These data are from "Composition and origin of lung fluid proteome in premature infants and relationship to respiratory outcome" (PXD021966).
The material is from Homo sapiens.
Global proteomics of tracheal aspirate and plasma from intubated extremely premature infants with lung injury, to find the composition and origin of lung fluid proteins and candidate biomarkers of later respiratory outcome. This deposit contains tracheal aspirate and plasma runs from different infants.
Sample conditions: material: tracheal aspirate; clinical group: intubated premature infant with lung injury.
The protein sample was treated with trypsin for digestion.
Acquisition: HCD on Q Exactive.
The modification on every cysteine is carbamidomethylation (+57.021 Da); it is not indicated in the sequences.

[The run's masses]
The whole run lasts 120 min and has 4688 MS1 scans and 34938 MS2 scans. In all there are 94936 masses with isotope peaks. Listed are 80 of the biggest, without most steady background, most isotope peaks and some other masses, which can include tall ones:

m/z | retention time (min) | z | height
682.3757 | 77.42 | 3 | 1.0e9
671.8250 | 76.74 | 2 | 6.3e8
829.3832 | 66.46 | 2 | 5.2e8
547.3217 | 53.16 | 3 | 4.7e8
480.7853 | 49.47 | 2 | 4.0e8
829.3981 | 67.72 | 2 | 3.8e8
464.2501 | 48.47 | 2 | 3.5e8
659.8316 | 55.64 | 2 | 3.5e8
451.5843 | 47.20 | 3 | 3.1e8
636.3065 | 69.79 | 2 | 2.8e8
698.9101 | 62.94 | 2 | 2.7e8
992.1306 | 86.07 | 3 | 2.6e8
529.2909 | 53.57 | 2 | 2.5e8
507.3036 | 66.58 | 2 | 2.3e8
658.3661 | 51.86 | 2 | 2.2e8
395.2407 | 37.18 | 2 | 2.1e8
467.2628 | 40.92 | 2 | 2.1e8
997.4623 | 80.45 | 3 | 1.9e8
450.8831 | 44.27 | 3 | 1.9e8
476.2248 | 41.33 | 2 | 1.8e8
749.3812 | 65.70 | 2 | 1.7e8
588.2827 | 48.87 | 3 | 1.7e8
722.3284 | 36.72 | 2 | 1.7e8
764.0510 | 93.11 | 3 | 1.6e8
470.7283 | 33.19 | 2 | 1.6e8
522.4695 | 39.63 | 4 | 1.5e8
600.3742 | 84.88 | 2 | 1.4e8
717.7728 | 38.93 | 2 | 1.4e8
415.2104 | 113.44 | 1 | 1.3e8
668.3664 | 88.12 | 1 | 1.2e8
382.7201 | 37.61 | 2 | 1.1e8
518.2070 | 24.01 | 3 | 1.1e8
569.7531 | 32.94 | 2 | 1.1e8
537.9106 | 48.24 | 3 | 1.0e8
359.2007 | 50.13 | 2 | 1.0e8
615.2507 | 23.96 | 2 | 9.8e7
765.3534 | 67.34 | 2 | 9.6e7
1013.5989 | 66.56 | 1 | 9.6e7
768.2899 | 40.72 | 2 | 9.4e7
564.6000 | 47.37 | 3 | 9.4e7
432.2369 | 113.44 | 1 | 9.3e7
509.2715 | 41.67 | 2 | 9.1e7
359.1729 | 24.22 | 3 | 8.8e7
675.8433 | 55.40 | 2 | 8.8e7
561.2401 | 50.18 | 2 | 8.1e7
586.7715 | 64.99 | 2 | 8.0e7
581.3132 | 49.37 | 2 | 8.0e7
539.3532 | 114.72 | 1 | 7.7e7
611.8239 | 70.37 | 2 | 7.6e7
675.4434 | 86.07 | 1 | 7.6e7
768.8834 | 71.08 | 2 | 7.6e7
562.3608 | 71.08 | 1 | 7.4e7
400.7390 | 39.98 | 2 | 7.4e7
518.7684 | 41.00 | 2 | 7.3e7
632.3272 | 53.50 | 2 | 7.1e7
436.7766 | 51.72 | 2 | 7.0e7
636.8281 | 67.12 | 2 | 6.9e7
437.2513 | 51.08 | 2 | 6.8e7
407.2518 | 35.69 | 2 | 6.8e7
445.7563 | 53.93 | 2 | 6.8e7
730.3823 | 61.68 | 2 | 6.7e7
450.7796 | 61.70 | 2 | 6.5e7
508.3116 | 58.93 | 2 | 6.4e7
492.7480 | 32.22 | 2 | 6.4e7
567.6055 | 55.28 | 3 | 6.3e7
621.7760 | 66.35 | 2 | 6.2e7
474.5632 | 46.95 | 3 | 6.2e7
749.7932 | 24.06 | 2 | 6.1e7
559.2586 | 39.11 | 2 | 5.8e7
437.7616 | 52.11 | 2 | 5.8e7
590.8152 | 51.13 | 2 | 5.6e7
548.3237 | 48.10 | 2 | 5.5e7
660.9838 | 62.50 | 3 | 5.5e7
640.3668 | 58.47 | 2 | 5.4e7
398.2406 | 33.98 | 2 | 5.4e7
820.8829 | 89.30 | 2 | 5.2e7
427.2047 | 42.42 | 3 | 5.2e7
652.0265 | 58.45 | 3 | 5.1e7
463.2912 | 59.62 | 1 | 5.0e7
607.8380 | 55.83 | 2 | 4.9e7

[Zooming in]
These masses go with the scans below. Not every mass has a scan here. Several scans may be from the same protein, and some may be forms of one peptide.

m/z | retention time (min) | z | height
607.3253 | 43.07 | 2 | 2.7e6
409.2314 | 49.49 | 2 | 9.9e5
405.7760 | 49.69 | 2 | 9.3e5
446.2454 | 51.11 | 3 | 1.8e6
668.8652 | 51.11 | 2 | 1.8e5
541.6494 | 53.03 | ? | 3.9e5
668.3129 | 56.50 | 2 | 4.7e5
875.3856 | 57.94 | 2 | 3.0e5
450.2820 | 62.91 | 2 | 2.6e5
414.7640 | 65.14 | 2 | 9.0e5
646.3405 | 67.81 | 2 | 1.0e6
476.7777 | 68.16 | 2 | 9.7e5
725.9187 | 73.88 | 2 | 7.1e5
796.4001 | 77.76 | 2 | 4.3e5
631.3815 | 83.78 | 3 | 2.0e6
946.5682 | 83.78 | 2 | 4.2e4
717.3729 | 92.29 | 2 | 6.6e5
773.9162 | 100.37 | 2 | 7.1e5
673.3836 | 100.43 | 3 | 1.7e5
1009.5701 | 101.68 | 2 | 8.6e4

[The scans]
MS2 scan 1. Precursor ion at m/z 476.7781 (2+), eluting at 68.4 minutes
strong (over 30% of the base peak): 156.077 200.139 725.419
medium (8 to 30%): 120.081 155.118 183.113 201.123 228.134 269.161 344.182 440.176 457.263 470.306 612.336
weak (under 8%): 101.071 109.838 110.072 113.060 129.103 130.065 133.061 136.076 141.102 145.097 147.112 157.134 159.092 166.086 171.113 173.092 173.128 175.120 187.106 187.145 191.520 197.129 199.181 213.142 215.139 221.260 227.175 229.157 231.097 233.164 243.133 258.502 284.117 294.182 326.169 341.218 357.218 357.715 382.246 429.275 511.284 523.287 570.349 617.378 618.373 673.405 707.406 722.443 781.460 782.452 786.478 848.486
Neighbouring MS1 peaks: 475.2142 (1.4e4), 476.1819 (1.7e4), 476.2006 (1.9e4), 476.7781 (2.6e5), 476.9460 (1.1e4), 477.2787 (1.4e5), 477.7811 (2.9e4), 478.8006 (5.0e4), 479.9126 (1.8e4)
Leading candidate: NIITEIIH (99%)
Peak labels: 200.139 a2, 725.419 y6, 156.077 y1, 612.336 y5, 228.134 b2, 457.263 internal IITE, 269.161 y2, 344.182 internal ITE, 341.218 b3, 199.181 internal II-CO, 511.284 y4, 707.406 y6-H2O, 215.139 internal IT, 382.246 y3, 197.129 internal IT-H2O, 227.175 internal II, 326.169 internal ITE-H2O, 243.133 internal EI, 110.072 H immonium, 187.145 internal IT-CO, 231.097 internal TE

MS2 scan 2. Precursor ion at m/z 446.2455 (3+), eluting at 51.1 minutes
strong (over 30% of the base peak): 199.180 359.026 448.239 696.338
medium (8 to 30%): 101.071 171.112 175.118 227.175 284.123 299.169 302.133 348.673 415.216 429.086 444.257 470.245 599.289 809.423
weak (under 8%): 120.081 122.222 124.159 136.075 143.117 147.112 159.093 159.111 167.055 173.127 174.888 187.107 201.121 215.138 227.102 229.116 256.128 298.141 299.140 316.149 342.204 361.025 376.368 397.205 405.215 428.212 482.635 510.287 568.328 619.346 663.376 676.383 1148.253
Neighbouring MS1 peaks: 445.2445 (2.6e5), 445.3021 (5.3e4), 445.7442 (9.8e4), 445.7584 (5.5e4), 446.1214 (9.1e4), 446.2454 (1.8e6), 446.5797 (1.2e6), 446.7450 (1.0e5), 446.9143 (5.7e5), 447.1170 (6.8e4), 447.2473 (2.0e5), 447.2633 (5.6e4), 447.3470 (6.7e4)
Leading candidate: LLDSVLPESAHR (99%)
Peak labels: 696.338 y6, 199.180 a2, 284.123 internal DSV-H2O, 348.673 y6++, 302.133 internal DSV, 470.245 y4, 809.423 y7, 227.175 b2, 415.216 internal LDSV, 599.289 y5, 175.118 y1, 510.287 b5-H2O, 405.215 y7++, 187.107 internal SV, 227.102 internal PE, 342.204 b3, 316.149 internal LDS, 159.111 internal SV-CO, 298.141 internal LDS-H2O, 201.121 internal LD-CO, 229.116 internal LD

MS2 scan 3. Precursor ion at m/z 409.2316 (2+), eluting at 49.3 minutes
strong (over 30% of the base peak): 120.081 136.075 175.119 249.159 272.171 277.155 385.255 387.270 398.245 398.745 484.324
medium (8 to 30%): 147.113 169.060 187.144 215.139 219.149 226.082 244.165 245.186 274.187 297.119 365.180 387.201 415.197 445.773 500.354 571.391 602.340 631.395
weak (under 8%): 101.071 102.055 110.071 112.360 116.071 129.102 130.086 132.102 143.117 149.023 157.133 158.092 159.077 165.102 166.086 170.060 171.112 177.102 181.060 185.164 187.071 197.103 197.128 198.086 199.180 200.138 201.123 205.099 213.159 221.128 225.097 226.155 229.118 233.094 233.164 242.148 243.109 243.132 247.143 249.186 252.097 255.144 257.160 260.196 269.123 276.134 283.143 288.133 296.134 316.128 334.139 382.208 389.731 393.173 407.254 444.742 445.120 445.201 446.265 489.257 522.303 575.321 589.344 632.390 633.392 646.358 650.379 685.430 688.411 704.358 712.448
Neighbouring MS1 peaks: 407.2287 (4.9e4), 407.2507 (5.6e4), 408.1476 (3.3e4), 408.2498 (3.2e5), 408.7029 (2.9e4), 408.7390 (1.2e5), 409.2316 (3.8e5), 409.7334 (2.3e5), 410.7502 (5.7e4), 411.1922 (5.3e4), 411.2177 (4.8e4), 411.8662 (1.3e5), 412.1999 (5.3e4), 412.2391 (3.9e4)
Leading candidate: EGFVIPR (99%)
Peak labels: 272.171 y2, 120.081 F immonium, 385.255 y3, 484.324 y4, 175.119 y1, 631.395 y5, 415.197 b4-H2O, 169.060 b2-H2O, 316.128 b3-H2O, 187.071 b2, 688.411 y6, 255.144 y2-NH3, 334.139 b3, 102.055 a1, 158.092 y1-NH3, 159.077 a2

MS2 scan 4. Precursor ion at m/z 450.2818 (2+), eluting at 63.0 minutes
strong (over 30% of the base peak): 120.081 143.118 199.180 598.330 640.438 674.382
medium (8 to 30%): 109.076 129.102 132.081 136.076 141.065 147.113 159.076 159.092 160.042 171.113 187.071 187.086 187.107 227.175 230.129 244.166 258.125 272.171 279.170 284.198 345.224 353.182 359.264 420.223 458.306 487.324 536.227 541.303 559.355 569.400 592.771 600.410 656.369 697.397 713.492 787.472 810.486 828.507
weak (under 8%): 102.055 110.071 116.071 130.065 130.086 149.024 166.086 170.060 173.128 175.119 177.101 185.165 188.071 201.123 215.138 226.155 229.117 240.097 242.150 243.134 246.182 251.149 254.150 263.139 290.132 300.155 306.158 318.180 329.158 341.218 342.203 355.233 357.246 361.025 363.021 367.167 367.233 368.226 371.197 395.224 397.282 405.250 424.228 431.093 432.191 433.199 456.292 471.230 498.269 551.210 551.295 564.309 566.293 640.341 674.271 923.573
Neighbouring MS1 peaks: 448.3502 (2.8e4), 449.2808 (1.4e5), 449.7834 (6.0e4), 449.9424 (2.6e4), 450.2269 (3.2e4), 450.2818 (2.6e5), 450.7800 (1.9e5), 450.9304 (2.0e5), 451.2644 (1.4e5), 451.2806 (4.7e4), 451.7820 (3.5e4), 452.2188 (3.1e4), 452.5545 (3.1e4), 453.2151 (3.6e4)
Leading candidate: ADLLQLVK (99%)
Peak labels: 244.166 y4++, 600.410 y5, 713.492 y6, 147.113 y1, 487.324 y4, 187.071 b2, 159.076 a2, 828.507 y7, 129.102 y1-H2O, 541.303 b5, 359.264 y3, 246.182 y2, 357.246 y6++, 130.086 y1-NH3, 395.224 b4-H2O, 300.155 b3

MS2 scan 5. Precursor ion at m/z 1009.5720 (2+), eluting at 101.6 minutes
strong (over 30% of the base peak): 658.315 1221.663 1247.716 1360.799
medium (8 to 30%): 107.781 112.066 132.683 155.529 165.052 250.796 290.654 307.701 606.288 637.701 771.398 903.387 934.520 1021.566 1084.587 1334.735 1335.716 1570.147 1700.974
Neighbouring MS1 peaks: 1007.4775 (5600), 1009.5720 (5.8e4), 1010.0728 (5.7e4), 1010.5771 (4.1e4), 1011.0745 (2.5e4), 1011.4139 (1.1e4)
Leading candidate: NIITEIIHSILLPNQN[+0.9840]GK (50%) or NIITEIIHSILLPN[+0.9840]QNGK (30%) or NIITEIIHSILLPNQ[+0.9840]NGK (10%)
Positional isomers that this scan does not fully resolve.
Peak labels for the first candidate: 658.315 y6, 1360.799 b12, 1247.716 b11, 1221.663 y11, 1021.566 b9, 934.520 b8, 1334.735 y12, 771.398 y7, 1084.587 y10

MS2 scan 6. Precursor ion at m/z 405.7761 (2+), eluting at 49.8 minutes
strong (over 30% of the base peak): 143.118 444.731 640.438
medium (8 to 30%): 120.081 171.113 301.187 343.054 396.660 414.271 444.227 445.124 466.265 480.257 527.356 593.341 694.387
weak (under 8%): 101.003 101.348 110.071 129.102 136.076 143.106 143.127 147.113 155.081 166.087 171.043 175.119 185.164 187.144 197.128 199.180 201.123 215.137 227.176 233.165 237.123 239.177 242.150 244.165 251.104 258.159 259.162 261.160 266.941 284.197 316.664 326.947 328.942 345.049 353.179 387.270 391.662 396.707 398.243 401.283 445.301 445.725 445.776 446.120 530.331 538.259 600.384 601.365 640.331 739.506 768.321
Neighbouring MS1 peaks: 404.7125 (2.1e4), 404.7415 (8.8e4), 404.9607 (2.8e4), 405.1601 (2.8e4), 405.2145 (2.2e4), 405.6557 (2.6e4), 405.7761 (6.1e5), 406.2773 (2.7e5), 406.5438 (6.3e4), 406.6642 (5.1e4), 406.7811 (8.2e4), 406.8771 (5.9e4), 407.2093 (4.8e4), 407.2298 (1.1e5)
Leading candidate: AVLILGPK (99%)
Peak labels: 640.438 y6, 143.118 a2, 171.113 b2, 414.271 y4, 527.356 y5, 301.187 y3, 199.180 internal LI-CO, 244.165 y2, 284.197 b3, 147.113 y1, 129.102 y1-H2O, 739.506 y7, 155.081 internal GP, 227.176 internal LI

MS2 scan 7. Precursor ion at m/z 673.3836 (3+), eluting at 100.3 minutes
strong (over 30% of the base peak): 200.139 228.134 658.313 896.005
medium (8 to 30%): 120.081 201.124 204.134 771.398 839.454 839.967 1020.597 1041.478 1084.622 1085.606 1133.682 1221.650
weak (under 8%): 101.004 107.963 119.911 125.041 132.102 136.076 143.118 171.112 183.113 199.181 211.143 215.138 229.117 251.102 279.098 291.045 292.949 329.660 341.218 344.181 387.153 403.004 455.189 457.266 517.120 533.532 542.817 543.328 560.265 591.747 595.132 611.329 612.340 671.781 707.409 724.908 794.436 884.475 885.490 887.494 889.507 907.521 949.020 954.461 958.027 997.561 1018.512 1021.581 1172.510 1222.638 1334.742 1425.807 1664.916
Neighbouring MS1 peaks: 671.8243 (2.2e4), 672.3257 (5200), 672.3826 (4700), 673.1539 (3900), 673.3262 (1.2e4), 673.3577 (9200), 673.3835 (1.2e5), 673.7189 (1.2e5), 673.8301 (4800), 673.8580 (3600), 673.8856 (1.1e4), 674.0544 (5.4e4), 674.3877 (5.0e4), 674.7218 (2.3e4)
Compared with scan 1, this peptide measures about 1065.59 Da heavier. Shared peaks include scan 1's b2 and b3. Shifted by that mass: scan 1's y1 to 1221.650 (y11 here), y2 to 1334.742 (y12 here).
Leading candidate: NIITEIIHSILLPNQN[+0.9840]GK (80%) or NIITEIIHSILLPN[+0.9840]QNGK (15%)
Positional isomers that this scan does not fully resolve.
Peak labels for the first candidate: 200.139 a2, 658.313 y6, 228.134 b2, 896.005 y16++, 839.454 y15++, 771.398 y7, 1221.650 y11, 204.134 y2, 201.124 internal SI, 457.266 internal IITE, 611.329 y11++, 884.475 y8, 887.494 y16-NH3++, 455.189 internal PNQN[+0.9840], 344.181 internal ITE, 997.561 y9, 341.218 b3, 183.113 internal SI-H2O, 1021.581 b9, 1334.742 y12, 211.143 internal LP, 215.138 internal IT, 329.660 y6++

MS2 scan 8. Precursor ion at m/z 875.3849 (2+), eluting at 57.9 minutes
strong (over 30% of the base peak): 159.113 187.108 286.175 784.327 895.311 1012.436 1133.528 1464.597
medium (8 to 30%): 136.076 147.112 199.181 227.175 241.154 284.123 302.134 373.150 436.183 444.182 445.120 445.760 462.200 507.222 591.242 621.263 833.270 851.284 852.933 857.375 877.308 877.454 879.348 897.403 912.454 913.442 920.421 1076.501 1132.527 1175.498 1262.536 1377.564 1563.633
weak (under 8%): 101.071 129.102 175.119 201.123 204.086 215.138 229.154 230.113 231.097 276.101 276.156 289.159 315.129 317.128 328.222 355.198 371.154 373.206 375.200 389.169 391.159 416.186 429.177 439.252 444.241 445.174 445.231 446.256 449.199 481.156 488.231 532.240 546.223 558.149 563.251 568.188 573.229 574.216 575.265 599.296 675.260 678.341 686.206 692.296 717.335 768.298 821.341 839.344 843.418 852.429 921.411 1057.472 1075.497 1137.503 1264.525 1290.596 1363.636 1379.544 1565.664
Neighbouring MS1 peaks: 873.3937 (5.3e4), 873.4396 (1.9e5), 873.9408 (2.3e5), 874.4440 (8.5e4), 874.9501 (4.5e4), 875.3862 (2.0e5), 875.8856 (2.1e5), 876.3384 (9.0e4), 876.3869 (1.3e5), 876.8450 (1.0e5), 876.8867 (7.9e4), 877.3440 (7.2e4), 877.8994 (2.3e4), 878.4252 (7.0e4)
Leading candidate: SVVSDSYDIYNACEK (99%)
Peak labels: 187.108 b2, 159.113 a2, 784.327 y6, 1012.436 y8, 1464.597 y12, 286.175 b3, 1175.498 y9, 621.263 y5, 1262.536 y10, 1377.564 y11, 507.222 y4, 436.183 y3, 897.403 y7, 136.076 Y immonium, 147.112 y1, 302.134 internal VSD, 284.123 internal VSD-H2O, 373.206 b4, 129.102 y1-H2O, 575.265 b6, 488.231 b5, 481.156 internal DSYD, 276.156 y2, 355.198 b4-H2O

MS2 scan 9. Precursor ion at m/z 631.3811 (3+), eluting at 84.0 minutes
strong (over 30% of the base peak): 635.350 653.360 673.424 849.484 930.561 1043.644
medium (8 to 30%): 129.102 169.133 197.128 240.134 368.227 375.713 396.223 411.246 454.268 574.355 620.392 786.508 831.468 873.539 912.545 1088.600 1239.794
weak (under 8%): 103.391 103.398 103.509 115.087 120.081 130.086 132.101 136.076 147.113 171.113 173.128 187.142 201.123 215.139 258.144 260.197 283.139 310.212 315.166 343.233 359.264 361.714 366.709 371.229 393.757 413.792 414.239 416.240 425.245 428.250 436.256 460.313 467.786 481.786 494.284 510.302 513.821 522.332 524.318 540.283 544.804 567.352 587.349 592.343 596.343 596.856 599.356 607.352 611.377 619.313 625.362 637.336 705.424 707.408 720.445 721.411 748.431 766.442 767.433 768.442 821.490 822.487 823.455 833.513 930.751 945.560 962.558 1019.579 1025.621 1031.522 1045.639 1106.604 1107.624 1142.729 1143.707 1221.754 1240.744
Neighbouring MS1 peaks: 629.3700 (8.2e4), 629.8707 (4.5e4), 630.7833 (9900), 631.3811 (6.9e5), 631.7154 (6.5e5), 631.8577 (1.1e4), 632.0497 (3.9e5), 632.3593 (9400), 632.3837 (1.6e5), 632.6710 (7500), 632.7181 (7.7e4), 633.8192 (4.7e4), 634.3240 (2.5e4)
Leading candidate: EKPAGGIPVLGSLVNTVLK (99%)
Peak labels: 930.561 y9, 673.424 y6, 849.484 b9, 1043.644 y10, 653.360 b7, 635.350 b7-H2O, 873.539 y8, 574.355 y5, 240.134 b2-H2O, 396.223 internal PAGGI, 831.468 b9-H2O, 786.508 y7, 197.128 internal PV, 169.133 internal PV-CO, 129.102 y1-H2O, 620.392 y12++, 375.713 b8++, 1088.600 b12-H2O, 454.268 internal PVLGS, 912.545 y9-H2O, 962.558 b10, 260.197 y2, 258.144 b2, 1025.621 y10-H2O, 310.212 internal IPV, 147.113 y1, 481.786 b10++, 1106.604 b12, 283.139 internal PAGG, 359.264 y3, 428.250 internal LVNT, 1142.729 y11, 611.377 y12-H2O++, 173.128 internal SL-CO, 1221.754 y12-H2O, 1019.579 b11, 510.302 b11++, 625.362 a7, 513.821 y10-NH3++, 544.804 b12-H2O++, 460.313 y4, 425.245 b9++, 567.352 internal PVLGSL, 171.113 internal GI, 416.240 b9-H2O++, 366.709 b8-H2O++, 393.757 y7++, 315.166 internal VNT, 371.229 internal LGSL, 201.123 internal SL, 821.490 a9, 540.283 b6, 130.086 y1-NH3, 522.332 y10++, 767.433 b16++

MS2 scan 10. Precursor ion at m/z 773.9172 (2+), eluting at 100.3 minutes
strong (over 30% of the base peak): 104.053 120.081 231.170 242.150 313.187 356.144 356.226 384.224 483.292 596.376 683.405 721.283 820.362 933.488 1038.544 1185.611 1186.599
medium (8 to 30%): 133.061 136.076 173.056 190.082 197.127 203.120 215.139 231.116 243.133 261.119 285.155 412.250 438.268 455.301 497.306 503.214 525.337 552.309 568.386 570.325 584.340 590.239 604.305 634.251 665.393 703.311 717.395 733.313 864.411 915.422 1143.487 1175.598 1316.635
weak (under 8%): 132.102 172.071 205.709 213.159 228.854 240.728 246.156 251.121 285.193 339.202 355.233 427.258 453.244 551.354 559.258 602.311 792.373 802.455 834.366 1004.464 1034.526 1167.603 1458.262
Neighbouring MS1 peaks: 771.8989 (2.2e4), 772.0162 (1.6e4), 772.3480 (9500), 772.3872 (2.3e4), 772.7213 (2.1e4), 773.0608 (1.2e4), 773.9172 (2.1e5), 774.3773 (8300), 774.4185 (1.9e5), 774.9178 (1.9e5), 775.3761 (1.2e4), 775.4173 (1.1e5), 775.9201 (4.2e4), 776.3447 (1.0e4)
Leading candidate: AAVAAVLSPEEFMVL (99%)
Peak labels: 384.224 b5, 120.081 F immonium, 483.292 b6, 683.405 b8, 231.170 y2, 1038.544 b11, 104.053 M immonium, 313.187 b4, 1185.611 b12, 242.150 b3, 596.376 b7, 356.144 internal PEE, 356.226 a5, 634.251 internal PEEFM, 503.214 internal PEEF, 864.411 y7, 455.301 a6, 203.120 internal MV-CO, 665.393 b8-H2O, 231.116 internal MV, 213.159 y2-H2O, 1167.603 b12-H2O, 132.102 y1, 285.193 a4, 355.233 internal AAVL

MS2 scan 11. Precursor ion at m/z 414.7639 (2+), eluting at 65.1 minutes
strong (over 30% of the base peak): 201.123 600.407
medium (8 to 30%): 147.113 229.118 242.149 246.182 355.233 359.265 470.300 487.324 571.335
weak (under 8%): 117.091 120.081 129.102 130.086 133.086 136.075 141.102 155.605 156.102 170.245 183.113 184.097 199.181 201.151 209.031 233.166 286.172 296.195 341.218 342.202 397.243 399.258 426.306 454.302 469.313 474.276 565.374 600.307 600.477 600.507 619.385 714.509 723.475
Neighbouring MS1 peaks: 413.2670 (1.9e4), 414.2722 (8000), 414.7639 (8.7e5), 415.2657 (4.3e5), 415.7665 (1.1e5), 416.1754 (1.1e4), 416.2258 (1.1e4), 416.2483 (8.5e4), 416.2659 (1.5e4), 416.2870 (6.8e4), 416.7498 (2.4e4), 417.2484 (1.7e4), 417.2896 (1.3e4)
Against scan 4, the neutral mass is about 71.04 Da lighter. The peaks in common include scan 4's y1, y2, y3, y4 and y5. Shifted by that mass: scan 4's b3 to 229.118 (b2 here).
Leading candidate: DLLQLVK (99%)
Peak labels: 201.123 a2, 600.407 y5, 229.118 b2, 487.324 y4, 355.233 internal LLQ, 147.113 y1, 242.149 internal LQ, 470.300 y4-NH3, 359.265 y3, 246.182 y2, 454.302 internal LQLV, 469.313 y4-H2O, 130.086 y1-NH3, 341.218 internal QLV, 129.102 y1-H2O, 342.202 b3

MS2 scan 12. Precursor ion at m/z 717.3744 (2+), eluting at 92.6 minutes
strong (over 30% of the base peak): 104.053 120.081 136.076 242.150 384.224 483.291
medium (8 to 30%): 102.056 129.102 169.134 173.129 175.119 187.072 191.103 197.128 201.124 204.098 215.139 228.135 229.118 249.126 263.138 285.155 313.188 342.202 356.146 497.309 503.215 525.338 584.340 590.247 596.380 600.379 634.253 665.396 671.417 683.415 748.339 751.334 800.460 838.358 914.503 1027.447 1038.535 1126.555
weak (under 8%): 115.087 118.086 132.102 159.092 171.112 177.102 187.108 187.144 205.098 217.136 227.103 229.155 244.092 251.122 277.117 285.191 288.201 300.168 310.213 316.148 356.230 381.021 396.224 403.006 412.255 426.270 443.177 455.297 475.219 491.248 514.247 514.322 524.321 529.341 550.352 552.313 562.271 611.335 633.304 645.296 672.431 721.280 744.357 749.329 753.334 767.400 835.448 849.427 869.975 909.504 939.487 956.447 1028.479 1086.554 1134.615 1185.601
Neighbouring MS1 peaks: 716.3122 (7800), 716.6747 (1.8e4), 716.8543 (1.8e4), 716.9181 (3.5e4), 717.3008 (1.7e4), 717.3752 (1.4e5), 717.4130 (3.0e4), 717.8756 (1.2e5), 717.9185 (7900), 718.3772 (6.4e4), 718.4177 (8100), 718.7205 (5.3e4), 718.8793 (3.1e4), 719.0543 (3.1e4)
Compared with scan 10, the neutral mass is about 113.09 Da lighter. Recurring here: that scan's b3, b4, b5, b6, b7, b8, b11 and b12. Shifted by that mass: scan 10's y2 to 118.086 (y1 here), y7 to 751.334 (y6 here).
Leading candidate: AAVAAVLSPEEFMV (99%)
Peak labels: 120.081 F immonium, 104.053 M immonium, 384.224 b5, 483.291 b6, 242.150 b3, 249.126 y2, 356.146 internal PEE, 683.415 b8, 751.334 y6, 313.188 b4, 596.380 b7, 1038.535 b11, 503.215 internal PEEF, 665.396 b8-H2O, 634.253 internal PEEFM, 838.358 y7, 102.056 E immonium, 443.177 internal SPEE, 356.230 a5, 455.297 a6, 118.086 y1, 1185.601 b12, 909.504 b10, 115.087 a2, 285.191 a4

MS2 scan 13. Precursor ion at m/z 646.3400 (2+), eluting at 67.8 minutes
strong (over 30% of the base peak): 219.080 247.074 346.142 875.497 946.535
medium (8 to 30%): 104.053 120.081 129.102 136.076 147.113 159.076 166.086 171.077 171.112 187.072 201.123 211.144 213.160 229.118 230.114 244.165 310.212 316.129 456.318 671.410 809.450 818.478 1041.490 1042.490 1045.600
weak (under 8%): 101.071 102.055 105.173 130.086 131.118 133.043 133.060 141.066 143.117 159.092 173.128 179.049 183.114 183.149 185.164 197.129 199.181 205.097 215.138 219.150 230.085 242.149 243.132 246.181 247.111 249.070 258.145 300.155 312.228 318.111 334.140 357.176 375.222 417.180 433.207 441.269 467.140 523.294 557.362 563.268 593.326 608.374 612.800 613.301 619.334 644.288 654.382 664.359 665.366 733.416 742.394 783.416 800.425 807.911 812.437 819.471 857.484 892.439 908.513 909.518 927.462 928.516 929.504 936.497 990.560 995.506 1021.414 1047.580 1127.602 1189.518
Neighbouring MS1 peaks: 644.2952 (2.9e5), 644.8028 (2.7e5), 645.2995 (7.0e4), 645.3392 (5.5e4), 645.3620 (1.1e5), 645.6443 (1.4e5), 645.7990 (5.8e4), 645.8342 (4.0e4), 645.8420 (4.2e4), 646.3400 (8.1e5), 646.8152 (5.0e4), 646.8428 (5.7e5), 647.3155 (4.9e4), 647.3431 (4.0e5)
Leading candidate: DMVAGFNTPLVK (99%)
Peak labels: 247.074 b2, 946.535 y9, 875.497 y8, 219.080 a2, 346.142 b3, 456.318 y4, 1045.600 y10, 147.113 y1, 104.053 M immonium, 120.081 F immonium, 671.410 y6, 213.160 internal LV, 818.478 y7, 211.144 internal PL, 129.102 y1-H2O, 171.112 internal VA, 310.212 internal PLV, 143.117 internal VA-CO, 205.097 internal GF, 130.086 y1-NH3, 246.181 y2, 557.362 y5, 183.149 internal PL-CO, 185.164 internal LV-CO, 929.504 y9-NH3, 417.180 b4, 654.382 y6-NH3, 928.516 y9-H2O, 857.484 y8-H2O

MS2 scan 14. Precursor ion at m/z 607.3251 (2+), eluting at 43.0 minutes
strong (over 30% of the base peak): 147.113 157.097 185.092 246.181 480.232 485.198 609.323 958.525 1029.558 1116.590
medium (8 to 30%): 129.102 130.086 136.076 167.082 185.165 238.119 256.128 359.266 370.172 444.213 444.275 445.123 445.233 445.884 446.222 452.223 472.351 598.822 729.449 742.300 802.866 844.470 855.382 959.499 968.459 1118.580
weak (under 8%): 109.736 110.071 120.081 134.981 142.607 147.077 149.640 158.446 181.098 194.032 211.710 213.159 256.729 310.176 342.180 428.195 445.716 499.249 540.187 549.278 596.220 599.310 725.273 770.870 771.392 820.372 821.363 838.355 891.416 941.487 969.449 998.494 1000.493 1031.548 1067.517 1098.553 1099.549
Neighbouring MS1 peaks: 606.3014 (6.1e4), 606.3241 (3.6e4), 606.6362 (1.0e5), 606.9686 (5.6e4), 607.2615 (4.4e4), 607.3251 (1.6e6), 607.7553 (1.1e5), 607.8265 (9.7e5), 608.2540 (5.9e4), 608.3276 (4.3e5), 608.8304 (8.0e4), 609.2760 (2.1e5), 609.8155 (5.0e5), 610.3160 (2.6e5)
Leading candidate: PSANDQELLVK (99%)
Peak labels: 1116.590 y10, 1029.558 y9, 185.092 b2, 157.097 a2, 147.113 y1, 958.525 y8, 246.181 y2, 485.198 b5, 729.449 y6, 359.266 y3, 129.102 y1-H2O, 130.086 y1-NH3, 855.382 b8, 238.119 b3-H2O, 472.351 y4, 844.470 y7, 968.459 b9, 167.082 b2-H2O, 742.300 b7, 185.165 internal LV-CO, 256.128 b3, 370.172 b4, 941.487 y8-NH3, 725.273 b7-NH3, 838.355 b8-NH3, 213.159 internal LV

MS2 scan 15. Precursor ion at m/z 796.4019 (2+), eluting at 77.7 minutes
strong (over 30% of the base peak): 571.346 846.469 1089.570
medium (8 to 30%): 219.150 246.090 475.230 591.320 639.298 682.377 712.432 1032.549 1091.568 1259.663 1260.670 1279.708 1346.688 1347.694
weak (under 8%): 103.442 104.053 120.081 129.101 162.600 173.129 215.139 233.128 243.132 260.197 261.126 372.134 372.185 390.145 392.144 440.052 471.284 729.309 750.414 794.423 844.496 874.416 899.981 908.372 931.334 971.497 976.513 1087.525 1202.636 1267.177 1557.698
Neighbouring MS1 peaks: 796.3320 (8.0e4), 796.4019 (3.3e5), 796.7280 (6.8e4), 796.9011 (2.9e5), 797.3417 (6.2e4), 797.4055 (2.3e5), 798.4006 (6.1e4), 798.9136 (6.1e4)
Leading candidate: MNSGIGWFQPDVLK (99%)
Peak labels: 1089.570 y9, 571.346 y5, 846.469 y7, 1032.549 y8, 1347.694 y12 M+1, 1346.688 y12, 1260.670 y11 M+1, 1259.663 y11, 246.090 b2, 682.377 y6-NH3, 1202.636 y10, 120.081 F immonium, 390.145 b4, 260.197 y2, 104.053 M immonium, 372.134 b4-H2O, 729.309 b7-NH3, 372.185 internal NSGI, 129.101 y1-H2O

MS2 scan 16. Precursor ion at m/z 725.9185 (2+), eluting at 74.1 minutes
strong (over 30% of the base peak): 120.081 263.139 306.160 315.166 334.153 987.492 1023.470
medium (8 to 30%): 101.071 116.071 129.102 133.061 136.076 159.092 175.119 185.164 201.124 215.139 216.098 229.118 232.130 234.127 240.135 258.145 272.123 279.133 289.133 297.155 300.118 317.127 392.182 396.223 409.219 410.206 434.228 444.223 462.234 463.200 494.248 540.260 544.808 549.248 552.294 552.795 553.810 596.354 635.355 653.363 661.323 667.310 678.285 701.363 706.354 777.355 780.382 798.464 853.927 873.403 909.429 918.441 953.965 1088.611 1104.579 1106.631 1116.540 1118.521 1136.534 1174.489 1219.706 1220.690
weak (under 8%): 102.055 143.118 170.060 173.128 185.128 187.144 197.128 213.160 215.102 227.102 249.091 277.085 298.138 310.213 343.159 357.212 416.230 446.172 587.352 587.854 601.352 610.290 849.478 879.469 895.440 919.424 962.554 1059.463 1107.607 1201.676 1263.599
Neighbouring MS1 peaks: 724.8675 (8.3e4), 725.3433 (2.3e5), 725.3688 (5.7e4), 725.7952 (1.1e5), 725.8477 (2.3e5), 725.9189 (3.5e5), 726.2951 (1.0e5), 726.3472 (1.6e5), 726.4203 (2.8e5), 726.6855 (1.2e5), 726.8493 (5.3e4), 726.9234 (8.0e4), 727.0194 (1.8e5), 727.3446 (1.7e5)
Against scan 9, this peptide measures about 441.30 Da lighter. Shared peaks include that scan's b2, b7, b9 and b10. Moved by the same mass: that scan's y5 to 133.061 (y1 here), y6 to 232.130 (y2 here).
Leading candidate: EKPAGGIPVLGSLVN (99%)
Peak labels: 240.135 b2-H2O, 232.130 y2, 133.061 y1, 653.363 b7, 544.808 b12-H2O++, 1088.611 b12-H2O, 635.355 b7-H2O, 1106.631 b12, 1219.706 b13, 258.145 b2, 553.810 b12++, 798.464 y8, 1201.676 b13-H2O, 102.055 a1, 849.478 b9, 601.352 b13-H2O++, 215.102 y2-NH3, 962.554 b10

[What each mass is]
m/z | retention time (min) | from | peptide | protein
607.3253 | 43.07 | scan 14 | PSANDQELLVK | BPIFB1
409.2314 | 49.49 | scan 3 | EGFVIPR | NAMPT
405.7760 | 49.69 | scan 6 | AVLILGPK | BPIFB1
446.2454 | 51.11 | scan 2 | LLDSVLPESAHR | BPIFB1
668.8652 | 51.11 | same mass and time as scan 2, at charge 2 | LLDSVLPESAHR | BPIFB1
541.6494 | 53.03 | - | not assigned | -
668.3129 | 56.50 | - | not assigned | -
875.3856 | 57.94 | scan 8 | SVVSDSYDIYNACEK | NAMPT
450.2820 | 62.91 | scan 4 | ADLLQLVK | BPIFB1
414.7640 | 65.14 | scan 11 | DLLQLVK | BPIFB1 (or a close relative)
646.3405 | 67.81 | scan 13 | DMVAGFNTPLVK | BPIFB1
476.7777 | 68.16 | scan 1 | NIITEIIH | BPIFB1
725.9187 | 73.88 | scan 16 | EKPAGGIPVLGSLVN | BPIFB1
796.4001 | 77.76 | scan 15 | MNSGIGWFQPDVLK | BPIFB1
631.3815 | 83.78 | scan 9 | EKPAGGIPVLGSLVNTVLK | BPIFB1
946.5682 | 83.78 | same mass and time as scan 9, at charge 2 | EKPAGGIPVLGSLVNTVLK | BPIFB1
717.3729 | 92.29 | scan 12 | AAVAAVLSPEEFMV | BPIFB1
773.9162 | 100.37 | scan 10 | AAVAAVLSPEEFMVL | BPIFB1
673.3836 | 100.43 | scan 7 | NIITEIIHSILLPNQN[+0.9840]GK (site uncertain) | BPIFB1
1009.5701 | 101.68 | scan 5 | NIITEIIHSILLPNQN[+0.9840]GK (site uncertain) | BPIFB1

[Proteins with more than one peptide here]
- Scans 1, 2, 4, 5, 6, 7, 9, 10, 11, 12, 13, 14, 15 and 16: 13 peptides of BPI fold-containing family B member 1 (BPIFB1, Q8TDL5). These scans cover residues 27-34, 64-82, 101-111, 115-126, 213-220, 291-316 and 410-441 of its 484 residues. 1 of the peptides could also come from a close relative.
- Scans 3 and 8: 2 peptides of Nicotinamide phosphoribosyltransferase (NAMPT, P43490). These scans cover residues 121-127 and 275-289 of its 491 residues.